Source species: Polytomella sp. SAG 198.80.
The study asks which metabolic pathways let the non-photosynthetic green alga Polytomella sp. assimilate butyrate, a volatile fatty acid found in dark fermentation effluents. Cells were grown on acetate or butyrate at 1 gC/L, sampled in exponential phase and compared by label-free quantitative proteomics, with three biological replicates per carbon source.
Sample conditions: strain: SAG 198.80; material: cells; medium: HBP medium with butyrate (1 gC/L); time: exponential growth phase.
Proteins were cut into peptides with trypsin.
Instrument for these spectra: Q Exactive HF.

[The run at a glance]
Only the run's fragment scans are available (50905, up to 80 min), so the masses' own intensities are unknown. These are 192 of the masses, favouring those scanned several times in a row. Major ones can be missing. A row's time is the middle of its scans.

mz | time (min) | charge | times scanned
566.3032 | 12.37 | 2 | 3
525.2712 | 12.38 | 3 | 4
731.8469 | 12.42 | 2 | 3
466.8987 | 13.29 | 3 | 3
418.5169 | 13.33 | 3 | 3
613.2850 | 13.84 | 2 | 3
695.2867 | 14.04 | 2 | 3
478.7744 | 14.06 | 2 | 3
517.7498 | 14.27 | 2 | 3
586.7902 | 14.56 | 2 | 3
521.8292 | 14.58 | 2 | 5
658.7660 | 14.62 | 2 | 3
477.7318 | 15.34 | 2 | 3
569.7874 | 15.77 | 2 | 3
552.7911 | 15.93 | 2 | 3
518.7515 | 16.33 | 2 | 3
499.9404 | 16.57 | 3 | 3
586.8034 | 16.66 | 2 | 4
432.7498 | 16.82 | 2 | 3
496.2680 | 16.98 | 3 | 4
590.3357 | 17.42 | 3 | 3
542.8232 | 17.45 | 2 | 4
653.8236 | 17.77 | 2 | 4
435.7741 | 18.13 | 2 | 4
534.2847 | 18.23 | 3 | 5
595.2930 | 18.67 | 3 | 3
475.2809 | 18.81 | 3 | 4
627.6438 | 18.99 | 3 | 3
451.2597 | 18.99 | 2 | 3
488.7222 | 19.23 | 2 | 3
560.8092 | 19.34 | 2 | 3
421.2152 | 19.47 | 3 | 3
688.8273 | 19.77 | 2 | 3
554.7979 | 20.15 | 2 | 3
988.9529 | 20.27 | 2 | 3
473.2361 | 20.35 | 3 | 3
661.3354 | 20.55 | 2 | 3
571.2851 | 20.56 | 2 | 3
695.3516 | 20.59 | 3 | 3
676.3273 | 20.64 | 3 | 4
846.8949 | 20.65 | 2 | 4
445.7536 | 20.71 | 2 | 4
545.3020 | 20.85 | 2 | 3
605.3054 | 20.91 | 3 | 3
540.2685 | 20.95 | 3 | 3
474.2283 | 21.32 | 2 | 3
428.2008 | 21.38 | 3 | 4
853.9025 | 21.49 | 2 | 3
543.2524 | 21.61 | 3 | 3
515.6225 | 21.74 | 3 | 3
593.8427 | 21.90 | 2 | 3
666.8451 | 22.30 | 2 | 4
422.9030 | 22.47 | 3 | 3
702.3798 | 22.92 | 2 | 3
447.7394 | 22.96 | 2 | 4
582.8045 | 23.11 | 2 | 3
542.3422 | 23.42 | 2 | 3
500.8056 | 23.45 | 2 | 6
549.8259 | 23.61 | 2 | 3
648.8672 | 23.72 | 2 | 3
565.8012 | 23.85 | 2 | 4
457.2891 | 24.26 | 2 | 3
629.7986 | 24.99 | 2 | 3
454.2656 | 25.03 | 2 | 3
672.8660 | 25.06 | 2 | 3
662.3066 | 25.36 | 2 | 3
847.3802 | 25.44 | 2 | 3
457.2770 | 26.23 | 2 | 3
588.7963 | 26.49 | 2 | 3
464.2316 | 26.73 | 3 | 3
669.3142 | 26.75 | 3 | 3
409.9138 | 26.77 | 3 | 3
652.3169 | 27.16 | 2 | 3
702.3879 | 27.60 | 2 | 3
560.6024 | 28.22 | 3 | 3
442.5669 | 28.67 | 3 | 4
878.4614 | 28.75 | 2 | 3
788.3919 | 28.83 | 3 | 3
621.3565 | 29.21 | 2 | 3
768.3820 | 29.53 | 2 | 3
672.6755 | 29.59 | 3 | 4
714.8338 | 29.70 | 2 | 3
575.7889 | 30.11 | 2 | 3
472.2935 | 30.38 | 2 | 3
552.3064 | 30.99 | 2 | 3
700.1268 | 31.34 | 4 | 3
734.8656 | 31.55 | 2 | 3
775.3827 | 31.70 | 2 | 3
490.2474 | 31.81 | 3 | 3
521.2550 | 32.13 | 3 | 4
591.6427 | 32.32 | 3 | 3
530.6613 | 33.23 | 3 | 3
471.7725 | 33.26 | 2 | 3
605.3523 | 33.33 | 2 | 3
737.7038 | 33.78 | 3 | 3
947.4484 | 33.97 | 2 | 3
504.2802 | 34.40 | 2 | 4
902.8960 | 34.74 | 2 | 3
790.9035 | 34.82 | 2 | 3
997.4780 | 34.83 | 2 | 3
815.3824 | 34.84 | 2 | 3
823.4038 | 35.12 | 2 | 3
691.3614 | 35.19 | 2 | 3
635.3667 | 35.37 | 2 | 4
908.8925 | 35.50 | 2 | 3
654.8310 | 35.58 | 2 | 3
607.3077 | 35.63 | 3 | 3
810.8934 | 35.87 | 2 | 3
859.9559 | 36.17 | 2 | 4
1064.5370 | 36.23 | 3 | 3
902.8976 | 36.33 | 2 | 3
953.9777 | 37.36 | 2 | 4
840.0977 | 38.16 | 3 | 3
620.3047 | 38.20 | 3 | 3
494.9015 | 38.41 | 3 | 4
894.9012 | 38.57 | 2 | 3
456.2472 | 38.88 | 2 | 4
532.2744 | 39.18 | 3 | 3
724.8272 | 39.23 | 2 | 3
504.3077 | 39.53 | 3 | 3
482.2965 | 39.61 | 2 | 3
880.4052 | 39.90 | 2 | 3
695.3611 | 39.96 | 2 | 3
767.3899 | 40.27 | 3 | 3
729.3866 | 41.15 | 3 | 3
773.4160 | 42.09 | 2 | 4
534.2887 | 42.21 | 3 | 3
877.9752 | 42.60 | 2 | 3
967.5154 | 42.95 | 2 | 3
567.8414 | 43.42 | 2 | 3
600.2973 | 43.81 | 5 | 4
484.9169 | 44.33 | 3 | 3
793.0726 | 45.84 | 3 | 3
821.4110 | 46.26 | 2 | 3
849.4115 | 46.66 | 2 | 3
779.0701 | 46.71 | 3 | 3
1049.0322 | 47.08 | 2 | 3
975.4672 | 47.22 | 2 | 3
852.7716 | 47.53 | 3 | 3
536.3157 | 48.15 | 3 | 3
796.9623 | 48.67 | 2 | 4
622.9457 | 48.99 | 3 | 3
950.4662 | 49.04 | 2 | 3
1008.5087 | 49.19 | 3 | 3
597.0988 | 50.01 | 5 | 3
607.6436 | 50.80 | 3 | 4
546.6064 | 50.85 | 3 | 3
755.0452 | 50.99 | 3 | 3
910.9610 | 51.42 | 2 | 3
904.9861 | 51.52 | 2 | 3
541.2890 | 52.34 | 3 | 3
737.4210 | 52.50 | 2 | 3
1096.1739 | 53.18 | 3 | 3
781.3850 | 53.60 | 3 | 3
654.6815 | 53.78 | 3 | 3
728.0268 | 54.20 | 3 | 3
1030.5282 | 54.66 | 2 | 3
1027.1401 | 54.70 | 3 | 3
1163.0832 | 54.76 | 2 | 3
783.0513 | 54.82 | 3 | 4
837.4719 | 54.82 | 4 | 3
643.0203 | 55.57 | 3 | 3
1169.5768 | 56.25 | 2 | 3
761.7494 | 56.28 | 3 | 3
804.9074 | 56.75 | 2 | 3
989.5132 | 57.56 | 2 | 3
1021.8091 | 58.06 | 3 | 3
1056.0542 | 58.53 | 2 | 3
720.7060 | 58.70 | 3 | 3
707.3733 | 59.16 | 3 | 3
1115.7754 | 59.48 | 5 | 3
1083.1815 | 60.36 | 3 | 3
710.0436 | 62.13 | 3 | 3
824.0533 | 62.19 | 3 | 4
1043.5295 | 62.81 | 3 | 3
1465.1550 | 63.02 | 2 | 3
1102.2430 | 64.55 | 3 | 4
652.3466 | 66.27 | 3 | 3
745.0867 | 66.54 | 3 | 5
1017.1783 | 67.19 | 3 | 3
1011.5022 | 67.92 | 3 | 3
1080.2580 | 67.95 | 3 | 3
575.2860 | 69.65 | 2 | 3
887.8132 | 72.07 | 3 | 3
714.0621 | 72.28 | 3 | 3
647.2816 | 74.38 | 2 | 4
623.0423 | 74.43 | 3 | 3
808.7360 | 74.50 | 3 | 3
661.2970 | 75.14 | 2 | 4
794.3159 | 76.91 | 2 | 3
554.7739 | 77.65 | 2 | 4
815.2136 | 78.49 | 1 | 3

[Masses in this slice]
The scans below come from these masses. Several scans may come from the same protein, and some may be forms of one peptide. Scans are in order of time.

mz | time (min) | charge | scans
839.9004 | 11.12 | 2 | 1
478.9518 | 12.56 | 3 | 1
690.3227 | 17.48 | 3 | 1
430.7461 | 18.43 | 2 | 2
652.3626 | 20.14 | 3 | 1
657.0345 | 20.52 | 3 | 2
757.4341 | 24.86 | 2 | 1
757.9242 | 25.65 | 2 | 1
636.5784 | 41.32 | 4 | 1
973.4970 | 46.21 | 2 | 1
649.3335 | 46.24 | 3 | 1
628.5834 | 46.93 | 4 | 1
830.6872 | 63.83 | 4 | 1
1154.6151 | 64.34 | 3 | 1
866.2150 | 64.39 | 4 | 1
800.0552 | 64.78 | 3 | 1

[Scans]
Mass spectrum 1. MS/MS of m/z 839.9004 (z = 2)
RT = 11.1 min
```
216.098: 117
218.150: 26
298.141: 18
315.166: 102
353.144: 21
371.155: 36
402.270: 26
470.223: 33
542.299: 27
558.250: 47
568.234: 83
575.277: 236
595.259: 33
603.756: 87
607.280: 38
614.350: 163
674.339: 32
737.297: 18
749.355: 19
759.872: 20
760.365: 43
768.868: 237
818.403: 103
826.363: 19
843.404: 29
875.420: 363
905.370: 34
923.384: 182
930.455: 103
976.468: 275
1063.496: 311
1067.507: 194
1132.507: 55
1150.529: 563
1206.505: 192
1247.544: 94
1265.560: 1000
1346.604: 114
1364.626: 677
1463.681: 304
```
Fragment assignments:
218.150 → y2
371.155 → int(PGSE)
402.270 → y4
470.223 → int(PGSEV)
575.277 → y11-NH3++
607.280 → int(PGSEVH)
614.350 → y6
749.355 → b8
768.868 → y15++
930.455 → y9
1067.507 → y10
1364.626 → y13-H2O
Candidates:
1) AAPGSEVHSNDPDAIAK (90%)
Protein: Glutamine amidotransferase type-2 domain-containing protein (PPAR00522_LOCUS19650, A0A7S0VRE8, Polytomella parva)

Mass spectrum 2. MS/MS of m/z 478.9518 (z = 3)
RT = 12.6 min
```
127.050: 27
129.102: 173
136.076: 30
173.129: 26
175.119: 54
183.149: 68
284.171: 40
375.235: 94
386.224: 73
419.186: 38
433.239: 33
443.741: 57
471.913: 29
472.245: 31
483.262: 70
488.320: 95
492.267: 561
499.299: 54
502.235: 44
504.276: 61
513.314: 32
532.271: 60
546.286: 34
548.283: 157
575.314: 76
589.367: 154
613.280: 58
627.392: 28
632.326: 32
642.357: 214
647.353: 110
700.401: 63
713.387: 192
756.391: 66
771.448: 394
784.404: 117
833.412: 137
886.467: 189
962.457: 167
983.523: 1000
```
Fragment assignments:
175.119 → y1
386.224 → y7++
443.741 → y8++
483.262 → y9-H2O++
492.267 → y9++
499.299 → y4
627.392 → y5
771.448 → y7
886.467 → y8
983.523 → y9
Candidates:
1) LKPLPDGSKNPLR (99%)
Protein: Glutamine amidotransferase type-2 domain-containing protein (PPAR00522_LOCUS19650, A0A7S0VRE8, Polytomella parva)

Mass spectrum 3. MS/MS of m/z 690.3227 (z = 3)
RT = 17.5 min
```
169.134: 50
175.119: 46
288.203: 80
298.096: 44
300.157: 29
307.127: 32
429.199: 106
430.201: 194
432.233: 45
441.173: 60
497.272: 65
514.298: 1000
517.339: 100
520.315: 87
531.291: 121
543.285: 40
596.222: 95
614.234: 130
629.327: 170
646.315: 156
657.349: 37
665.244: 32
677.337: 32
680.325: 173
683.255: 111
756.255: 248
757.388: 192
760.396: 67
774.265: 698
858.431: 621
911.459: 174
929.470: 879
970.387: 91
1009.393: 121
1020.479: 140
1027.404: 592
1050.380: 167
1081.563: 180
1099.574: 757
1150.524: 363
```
Fragment assignments:
175.119 → y1
288.203 → y2
298.096 → b2
497.272 → y4-NH3
514.298 → y4
596.222 → b5-H2O
614.234 → b5
629.327 → y5
756.255 → b6-H2O
757.388 → y6
774.265 → b6
858.431 → y7
911.459 → y8-H2O
929.470 → y8
970.387 → b8
1009.393 → b9-H2O
1027.404 → b9
1081.563 → y10-H2O
1099.574 → y10
Candidates:
1) C(cam)HTNTC(cam)PVGIATQDPELR (99%)
Protein: Glutamine amidotransferase type-2 domain-containing protein (PPAR00522_LOCUS19650, A0A7S0VRE8, Polytomella parva)

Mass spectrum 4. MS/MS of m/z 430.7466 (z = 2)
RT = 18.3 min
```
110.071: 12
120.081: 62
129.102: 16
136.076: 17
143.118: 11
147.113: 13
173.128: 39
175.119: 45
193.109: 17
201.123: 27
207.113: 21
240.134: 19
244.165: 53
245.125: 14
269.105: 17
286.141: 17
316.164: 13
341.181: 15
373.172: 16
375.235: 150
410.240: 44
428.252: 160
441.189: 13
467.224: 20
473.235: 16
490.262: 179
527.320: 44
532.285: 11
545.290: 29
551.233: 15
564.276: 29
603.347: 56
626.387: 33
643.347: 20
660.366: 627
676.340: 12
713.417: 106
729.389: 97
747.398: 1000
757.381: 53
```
Fragment assignments:
173.128 → a2
175.119 → y1
201.123 → b2
240.134 → b3-H2O
245.125 → y2-NH3
286.141 → int(GID)
373.172 → int(SGID)
375.235 → y3
473.235 → y4-NH3
490.262 → y4
603.347 → y5
660.366 → y6
729.389 → y7-H2O
747.398 → y7
Candidates:
1) LSGIDLSR (99%)
Protein: Glutamine amidotransferase type-2 domain-containing protein (PPAR00522_LOCUS19650, A0A7S0VRE8, Polytomella parva)

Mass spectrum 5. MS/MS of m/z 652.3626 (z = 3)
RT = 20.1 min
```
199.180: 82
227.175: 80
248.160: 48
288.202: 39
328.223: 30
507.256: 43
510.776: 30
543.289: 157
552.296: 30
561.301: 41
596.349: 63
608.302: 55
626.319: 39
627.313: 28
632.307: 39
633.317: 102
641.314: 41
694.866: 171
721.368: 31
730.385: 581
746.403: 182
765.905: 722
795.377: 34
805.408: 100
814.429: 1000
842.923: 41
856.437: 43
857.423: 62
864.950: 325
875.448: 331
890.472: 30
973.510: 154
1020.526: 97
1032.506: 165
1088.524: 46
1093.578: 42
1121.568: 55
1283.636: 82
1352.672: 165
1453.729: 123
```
Fragment assignments:
199.180 → a2
227.175 → b2
248.160 → y2
328.223 → b3
507.256 → y4
543.289 → y16+++
596.349 → int(PAASLR)
608.302 → y5
694.866 → y13++
721.368 → y14-H2O++
730.385 → y14++
765.905 → y15++
814.429 → y16++
856.437 → y17-NH3++
864.950 → y17++
1032.506 → y10
Candidates:
1) LLTPAASLRPGAAQTC(cam)VTK (99%)
Protein: Glutamine amidotransferase type-2 domain-containing protein (PPAR00522_LOCUS19650, A0A7S0VRE8, Polytomella parva)

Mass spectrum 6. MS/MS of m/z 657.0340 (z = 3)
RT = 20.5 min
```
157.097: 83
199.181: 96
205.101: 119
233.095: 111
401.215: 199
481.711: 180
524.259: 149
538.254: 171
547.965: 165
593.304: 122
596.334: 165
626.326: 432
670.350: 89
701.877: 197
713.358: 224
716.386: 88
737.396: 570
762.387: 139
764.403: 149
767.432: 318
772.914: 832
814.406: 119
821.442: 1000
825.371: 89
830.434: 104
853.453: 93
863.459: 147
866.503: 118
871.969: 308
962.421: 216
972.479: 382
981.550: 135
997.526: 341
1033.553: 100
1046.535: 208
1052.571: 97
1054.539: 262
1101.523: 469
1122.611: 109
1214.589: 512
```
Fragment assignments:
199.181 → a2
547.965 → y16+++
593.304 → y11-NH3++
701.877 → y13++
737.396 → y14++
764.403 → y15-NH3++
772.914 → y15++
821.442 → y16++
863.459 → y17-NH3++
871.969 → y17++
1046.535 → y10
Candidates:
1) LLTPAASLRPGAAQTC(pam)VTK (35%)
Protein: Glutamine amidotransferase type-2 domain-containing protein (PPAR00522_LOCUS19650, A0A7S0VRE8, Polytomella parva), if the peptide is right

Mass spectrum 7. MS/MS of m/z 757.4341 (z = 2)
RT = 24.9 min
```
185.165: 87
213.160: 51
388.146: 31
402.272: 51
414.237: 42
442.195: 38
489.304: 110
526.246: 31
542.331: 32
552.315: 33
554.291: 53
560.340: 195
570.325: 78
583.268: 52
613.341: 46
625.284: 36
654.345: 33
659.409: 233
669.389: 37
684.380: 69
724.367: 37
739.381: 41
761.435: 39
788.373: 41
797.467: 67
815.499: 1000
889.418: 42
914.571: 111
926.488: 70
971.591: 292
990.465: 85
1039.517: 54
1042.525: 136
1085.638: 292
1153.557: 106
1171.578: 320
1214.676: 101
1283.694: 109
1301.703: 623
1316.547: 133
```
Fragment assignments:
185.165 → a2
213.160 → b2
388.146 → int(SENG)
402.272 → y4
489.304 → y5
526.246 → b5-NH3
542.331 → y6-H2O
560.340 → y6
583.268 → b6-NH3
659.409 → y7
815.499 → y9
914.571 → y10
971.591 → y11
1085.638 → y12
1214.676 → y13
1283.694 → y14-H2O
1301.703 → y14
Candidates:
1) LVSENGVGVVASGVVK (99%)
Protein: Glutamine amidotransferase type-2 domain-containing protein (PPAR00522_LOCUS19650, A0A7S0VRE8, Polytomella parva)

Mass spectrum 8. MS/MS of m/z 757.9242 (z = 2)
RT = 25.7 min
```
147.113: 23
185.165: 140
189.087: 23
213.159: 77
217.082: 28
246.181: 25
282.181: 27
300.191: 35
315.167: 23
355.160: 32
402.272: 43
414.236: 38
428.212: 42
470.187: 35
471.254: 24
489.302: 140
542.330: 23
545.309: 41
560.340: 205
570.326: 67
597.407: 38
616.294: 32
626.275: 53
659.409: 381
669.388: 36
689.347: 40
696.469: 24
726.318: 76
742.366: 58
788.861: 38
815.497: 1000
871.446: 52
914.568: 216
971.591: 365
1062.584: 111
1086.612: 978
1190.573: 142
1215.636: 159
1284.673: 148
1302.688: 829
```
Compared with scan 7, the neutral mass is about 0.98 Da heavier. Shared peaks include that scan's b2, y4, y5, y6, y7, y9, y10 and y11. Shifted by that mass: scan 7's y12 to 1086.612, y14 to 1302.688.
Fragment assignments:
147.113 → y1
185.165 → a2
189.087 → int(SE-CO)
213.159 → b2
217.082 → int(SE)
246.181 → y2
282.181 → b3-H2O
300.191 → b3
315.167 → int(VASG)
402.272 → y4
489.302 → y5
542.330 → y6-H2O
560.340 → y6
659.409 → y7
815.497 → y9
914.568 → y10
971.591 → y11
1086.612 → y12
1284.673 → y14-H2O
1302.688 → y14
Candidates:
1) LVSEN(deam)GVGVVASGVVK (99%)
Protein: Glutamine amidotransferase type-2 domain-containing protein (PPAR00522_LOCUS19650, A0A7S0VRE8, Polytomella parva)

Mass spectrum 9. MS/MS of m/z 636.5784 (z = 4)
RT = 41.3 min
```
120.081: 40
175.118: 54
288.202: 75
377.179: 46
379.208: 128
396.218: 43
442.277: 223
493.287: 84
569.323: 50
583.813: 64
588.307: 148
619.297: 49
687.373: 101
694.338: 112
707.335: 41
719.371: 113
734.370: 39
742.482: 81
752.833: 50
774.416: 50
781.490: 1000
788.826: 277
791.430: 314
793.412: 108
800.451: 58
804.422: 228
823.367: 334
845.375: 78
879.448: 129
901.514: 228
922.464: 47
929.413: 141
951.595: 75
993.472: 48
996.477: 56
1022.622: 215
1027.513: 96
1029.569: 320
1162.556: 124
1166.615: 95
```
Fragment assignments:
175.118 → y1
288.202 → y2
379.208 → b4
583.813 → y10++
588.307 → y5
687.373 → y6
694.338 → b6
719.371 → y13++
800.451 → y7
804.422 → y15++
823.367 → b7
901.514 → y8
993.472 → b9
1029.569 → y9
1166.615 → y10
Candidates:
1) HAGLPW(diox)ELGLAEAHQTLVANDLR (85%)
Protein: Glutamine amidotransferase type-2 domain-containing protein (PPAR00522_LOCUS19650, A0A7S0VRE8, Polytomella parva)

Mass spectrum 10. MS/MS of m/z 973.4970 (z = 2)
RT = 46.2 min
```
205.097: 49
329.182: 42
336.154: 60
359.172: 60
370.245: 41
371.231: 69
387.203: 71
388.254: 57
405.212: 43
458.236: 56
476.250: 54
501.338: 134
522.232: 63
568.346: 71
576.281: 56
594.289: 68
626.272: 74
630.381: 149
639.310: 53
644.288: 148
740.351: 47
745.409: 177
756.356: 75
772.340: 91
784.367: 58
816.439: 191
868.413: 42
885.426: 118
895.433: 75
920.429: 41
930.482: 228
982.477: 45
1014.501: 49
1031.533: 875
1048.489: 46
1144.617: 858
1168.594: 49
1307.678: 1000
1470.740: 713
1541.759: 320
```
Fragment assignments:
205.097 → b2
329.182 → int(LTN)
336.154 → int(TAY)
370.245 → y3-H2O
371.231 → y3-NH3
387.203 → b4-H2O
388.254 → y3
405.212 → b4
458.236 → b5-H2O
476.250 → b5
501.338 → y4
630.381 → y5
639.310 → b6
745.409 → y6
784.367 → b7-H2O
816.439 → y7
930.482 → y8
1014.501 → y9-NH3
1031.533 → y9
1144.617 → y10
1307.678 → y11
1470.740 → y12
Candidates:
1) FGVTAYYLTNADELQIK (99%)
Protein: Glutamine amidotransferase type-2 domain-containing protein (PPAR00522_LOCUS19650, A0A7S0VRE8, Polytomella parva)

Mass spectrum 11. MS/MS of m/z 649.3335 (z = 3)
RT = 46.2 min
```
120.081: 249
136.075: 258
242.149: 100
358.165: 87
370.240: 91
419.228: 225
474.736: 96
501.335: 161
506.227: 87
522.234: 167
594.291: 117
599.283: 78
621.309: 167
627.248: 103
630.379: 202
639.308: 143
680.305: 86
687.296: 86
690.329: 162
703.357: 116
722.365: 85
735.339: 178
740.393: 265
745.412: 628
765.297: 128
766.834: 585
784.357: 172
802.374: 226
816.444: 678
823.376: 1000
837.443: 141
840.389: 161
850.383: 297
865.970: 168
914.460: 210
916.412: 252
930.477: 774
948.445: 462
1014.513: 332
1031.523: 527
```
Same neutral mass as scan 10, in a different charge state and at about the same time. Recurring here: scan 10's b6, y4, y5, y6, y7, y8 and y9.
Fragment assignments:
120.081 → F immonium
136.075 → Y immonium
242.149 → int(LQ)
370.240 → y3-H2O
501.335 → y4
621.309 → b6-H2O
630.379 → y5
639.308 → b6
745.412 → y6
784.357 → b7-H2O
802.374 → b7
816.444 → y7
930.477 → y8
1014.513 → y9-NH3
1031.523 → y9
Candidates:
1) FGVTAYYLTNADELQIK (99%)
Protein: Glutamine amidotransferase type-2 domain-containing protein (PPAR00522_LOCUS19650, A0A7S0VRE8, Polytomella parva)

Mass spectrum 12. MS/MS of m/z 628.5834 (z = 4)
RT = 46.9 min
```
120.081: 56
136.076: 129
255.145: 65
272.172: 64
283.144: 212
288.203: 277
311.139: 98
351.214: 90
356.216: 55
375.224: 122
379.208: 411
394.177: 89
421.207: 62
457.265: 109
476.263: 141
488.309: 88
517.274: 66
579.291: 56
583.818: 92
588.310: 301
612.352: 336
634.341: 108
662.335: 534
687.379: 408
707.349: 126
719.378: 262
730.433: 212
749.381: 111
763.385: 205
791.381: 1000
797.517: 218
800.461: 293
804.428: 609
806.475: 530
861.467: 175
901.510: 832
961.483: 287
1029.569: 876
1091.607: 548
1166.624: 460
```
Compared with scan 9, the neutral mass is about 31.98 Da lighter. Shared peaks include that scan's y6, y7, y8, y9, y10, y10++, y13++ and y15++. Moved by the same mass: that scan's b7 to 791.381, b9 to 961.483.
Fragment assignments:
288.203 → y2
351.214 → a4
379.208 → b4
476.263 → b5
517.274 → y4
583.818 → y10++
588.310 → y5
662.335 → b6
687.379 → y6
719.378 → y13++
763.385 → a7
791.381 → b7
800.461 → y7
804.428 → y15++
901.510 → y8
961.483 → b9
1029.569 → y9
1166.624 → y10
Candidates:
1) HAGLPWELGLAEAHQTLVANDLR (99%)
Protein: Glutamine amidotransferase type-2 domain-containing protein (PPAR00522_LOCUS19650, A0A7S0VRE8, Polytomella parva)

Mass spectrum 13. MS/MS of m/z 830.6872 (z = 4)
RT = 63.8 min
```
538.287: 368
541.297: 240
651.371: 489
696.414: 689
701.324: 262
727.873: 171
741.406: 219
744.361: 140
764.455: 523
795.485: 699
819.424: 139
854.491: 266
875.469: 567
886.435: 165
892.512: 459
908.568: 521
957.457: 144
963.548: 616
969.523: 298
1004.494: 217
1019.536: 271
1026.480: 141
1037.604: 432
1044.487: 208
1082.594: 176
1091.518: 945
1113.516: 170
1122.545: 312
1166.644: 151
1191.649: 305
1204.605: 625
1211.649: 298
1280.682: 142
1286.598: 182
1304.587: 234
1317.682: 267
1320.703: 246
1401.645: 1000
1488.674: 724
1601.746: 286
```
Fragment assignments:
538.287 → y4
651.371 → y5
764.455 → y6
892.512 → y7
963.548 → y8
1122.545 → b22++
1191.649 → y10
1320.703 → y11
Candidates:
1) GSTAGVGLISPPPHHDIYSIEDLAQLIYDLK (90%)
Protein: Glutamine amidotransferase type-2 domain-containing protein (PPAR00522_LOCUS19650, A0A7S0VRE8, Polytomella parva)

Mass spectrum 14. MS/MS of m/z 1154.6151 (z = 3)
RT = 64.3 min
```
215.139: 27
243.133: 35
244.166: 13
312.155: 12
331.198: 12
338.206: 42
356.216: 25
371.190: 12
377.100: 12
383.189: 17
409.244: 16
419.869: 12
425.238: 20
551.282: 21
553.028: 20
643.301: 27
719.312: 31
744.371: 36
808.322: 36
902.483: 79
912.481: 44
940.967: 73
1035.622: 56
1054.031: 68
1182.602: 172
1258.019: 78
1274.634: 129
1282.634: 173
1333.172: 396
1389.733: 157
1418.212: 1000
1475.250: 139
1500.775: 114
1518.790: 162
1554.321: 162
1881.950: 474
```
Fragment assignments:
215.139 → a2
243.133 → b2
244.166 → y2
331.198 → y3
338.206 → b3-H2O
356.216 → b3
371.190 → int(LEQ)
409.244 → b4-H2O
902.483 → y9
940.967 → y18++
1182.602 → y22++
1274.634 → y12
1333.172 → y25++
1389.733 → y26++
1418.212 → y27++
1500.775 → y14
Candidates:
1) EILASLGLTSLEQLIGHADLLEQDKEATAASPK (90%)
Protein: Glutamine amidotransferase type-2 domain-containing protein (PPAR00522_LOCUS19650, A0A7S0VRE8, Polytomella parva)

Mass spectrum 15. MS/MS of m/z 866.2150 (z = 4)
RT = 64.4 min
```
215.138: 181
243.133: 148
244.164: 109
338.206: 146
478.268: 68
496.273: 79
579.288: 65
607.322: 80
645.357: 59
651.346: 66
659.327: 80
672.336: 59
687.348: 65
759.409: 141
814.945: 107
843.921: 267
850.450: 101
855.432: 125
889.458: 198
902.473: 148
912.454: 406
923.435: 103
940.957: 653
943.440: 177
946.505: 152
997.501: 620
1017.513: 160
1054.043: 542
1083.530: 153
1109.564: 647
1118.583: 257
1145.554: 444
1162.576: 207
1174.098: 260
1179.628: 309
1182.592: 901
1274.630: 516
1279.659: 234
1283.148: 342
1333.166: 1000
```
Same neutral mass as scan 14, in a different charge state and at about the same time. The peaks in common include that scan's b2, y2, y9, y12, y18++, y22++ and y25++.
Fragment assignments:
215.138 → a2
243.133 → b2
244.164 → y2
338.206 → b3-H2O
496.273 → b5-H2O
645.357 → y7
843.921 → y16++
855.432 → y24+++
902.473 → y9
912.454 → y17++
940.957 → y18++
997.501 → y19++
1017.513 → y10
1054.043 → y20++
1109.564 → y21-NH3++
1145.554 → y11
1174.098 → y22-NH3++
1182.592 → y22++
1274.630 → y12
1333.166 → y25++
Candidates:
1) EILASLGLTSLEQLIGHADLLEQDKEATAASPK (90%)
Protein: Glutamine amidotransferase type-2 domain-containing protein (PPAR00522_LOCUS19650, A0A7S0VRE8, Polytomella parva)

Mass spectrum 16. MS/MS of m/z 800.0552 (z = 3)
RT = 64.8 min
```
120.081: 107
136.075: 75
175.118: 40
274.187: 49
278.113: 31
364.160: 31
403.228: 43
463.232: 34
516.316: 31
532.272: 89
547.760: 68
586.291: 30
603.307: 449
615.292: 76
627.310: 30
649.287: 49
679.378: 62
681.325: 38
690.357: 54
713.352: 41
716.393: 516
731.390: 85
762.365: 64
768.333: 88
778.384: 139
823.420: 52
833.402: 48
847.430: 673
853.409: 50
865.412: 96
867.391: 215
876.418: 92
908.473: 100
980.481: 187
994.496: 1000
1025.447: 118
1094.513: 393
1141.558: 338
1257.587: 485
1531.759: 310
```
Fragment assignments:
120.081 → F immonium
136.075 → Y immonium
175.118 → y1
274.187 → y2
278.113 → int(NY)
364.160 → int(PEH)
403.228 → y3
463.232 → int(FMIA)
532.272 → y4
547.760 → b10++
603.307 → y5
690.357 → int(PEHVIN)
716.393 → y6
768.333 → b7
847.430 → y7
867.391 → b8
980.481 → b9
994.496 → y8
1094.513 → b10
1141.558 → y9
1257.587 → b11
1531.759 → y12
Candidates:
1) FAGEPEHVINYFFMIAEEVR (99%)
Protein: Glutamine amidotransferase type-2 domain-containing protein (PPAR00522_LOCUS19650, A0A7S0VRE8, Polytomella parva)

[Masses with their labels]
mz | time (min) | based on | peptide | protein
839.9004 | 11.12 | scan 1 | AAPGSEVHSNDPDAIAK | Glutamine amidotransferase type-2 domain-containing protein (A0A7S0VRE8)
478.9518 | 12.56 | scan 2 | LKPLPDGSKNPLR | Glutamine amidotransferase type-2 domain-containing protein (A0A7S0VRE8)
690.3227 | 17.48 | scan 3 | C(cam)HTNTC(cam)PVGIATQDPELR | Glutamine amidotransferase type-2 domain-containing protein (A0A7S0VRE8)
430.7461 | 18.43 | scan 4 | LSGIDLSR | Glutamine amidotransferase type-2 domain-containing protein (A0A7S0VRE8)
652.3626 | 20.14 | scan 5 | LLTPAASLRPGAAQTC(cam)VTK | Glutamine amidotransferase type-2 domain-containing protein (A0A7S0VRE8)
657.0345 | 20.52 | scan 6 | LLTPAASLRPGAAQTC(pam)VTK (only a guess) | Glutamine amidotransferase type-2 domain-containing protein (A0A7S0VRE8), if the peptide is right
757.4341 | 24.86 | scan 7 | LVSENGVGVVASGVVK | Glutamine amidotransferase type-2 domain-containing protein (A0A7S0VRE8)
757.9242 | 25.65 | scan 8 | LVSEN(deam)GVGVVASGVVK | Glutamine amidotransferase type-2 domain-containing protein (A0A7S0VRE8)
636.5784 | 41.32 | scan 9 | HAGLPW(diox)ELGLAEAHQTLVANDLR | Glutamine amidotransferase type-2 domain-containing protein (A0A7S0VRE8)
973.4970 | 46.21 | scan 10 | FGVTAYYLTNADELQIK | Glutamine amidotransferase type-2 domain-containing protein (A0A7S0VRE8)
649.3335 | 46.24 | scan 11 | FGVTAYYLTNADELQIK | Glutamine amidotransferase type-2 domain-containing protein (A0A7S0VRE8)
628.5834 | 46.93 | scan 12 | HAGLPWELGLAEAHQTLVANDLR | Glutamine amidotransferase type-2 domain-containing protein (A0A7S0VRE8)
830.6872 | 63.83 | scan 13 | GSTAGVGLISPPPHHDIYSIEDLAQLIYDLK | Glutamine amidotransferase type-2 domain-containing protein (A0A7S0VRE8)
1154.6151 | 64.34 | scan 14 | EILASLGLTSLEQLIGHADLLEQDKEATAASPK | Glutamine amidotransferase type-2 domain-containing protein (A0A7S0VRE8)
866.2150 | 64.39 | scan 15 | EILASLGLTSLEQLIGHADLLEQDKEATAASPK | Glutamine amidotransferase type-2 domain-containing protein (A0A7S0VRE8)
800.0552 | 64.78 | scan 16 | FAGEPEHVINYFFMIAEEVR | Glutamine amidotransferase type-2 domain-containing protein (A0A7S0VRE8)

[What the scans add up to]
- Scans 1, 2, 3, 4, 5, 7, 8, 9, 10, 11, 12, 13, 14, 15 and 16: 11 peptides of Glutamine amidotransferase type-2 domain-containing protein (PPAR00522_LOCUS19650, A0A7S0VRE8, Polytomella parva). These scans cover residues 915-931, 1029-1041, 1052-1068, 1095-1125, 1137-1152, 1177-1199, 1245-1262 and 1265-1344 of its 1701 residues. Scan 6 may belong here too.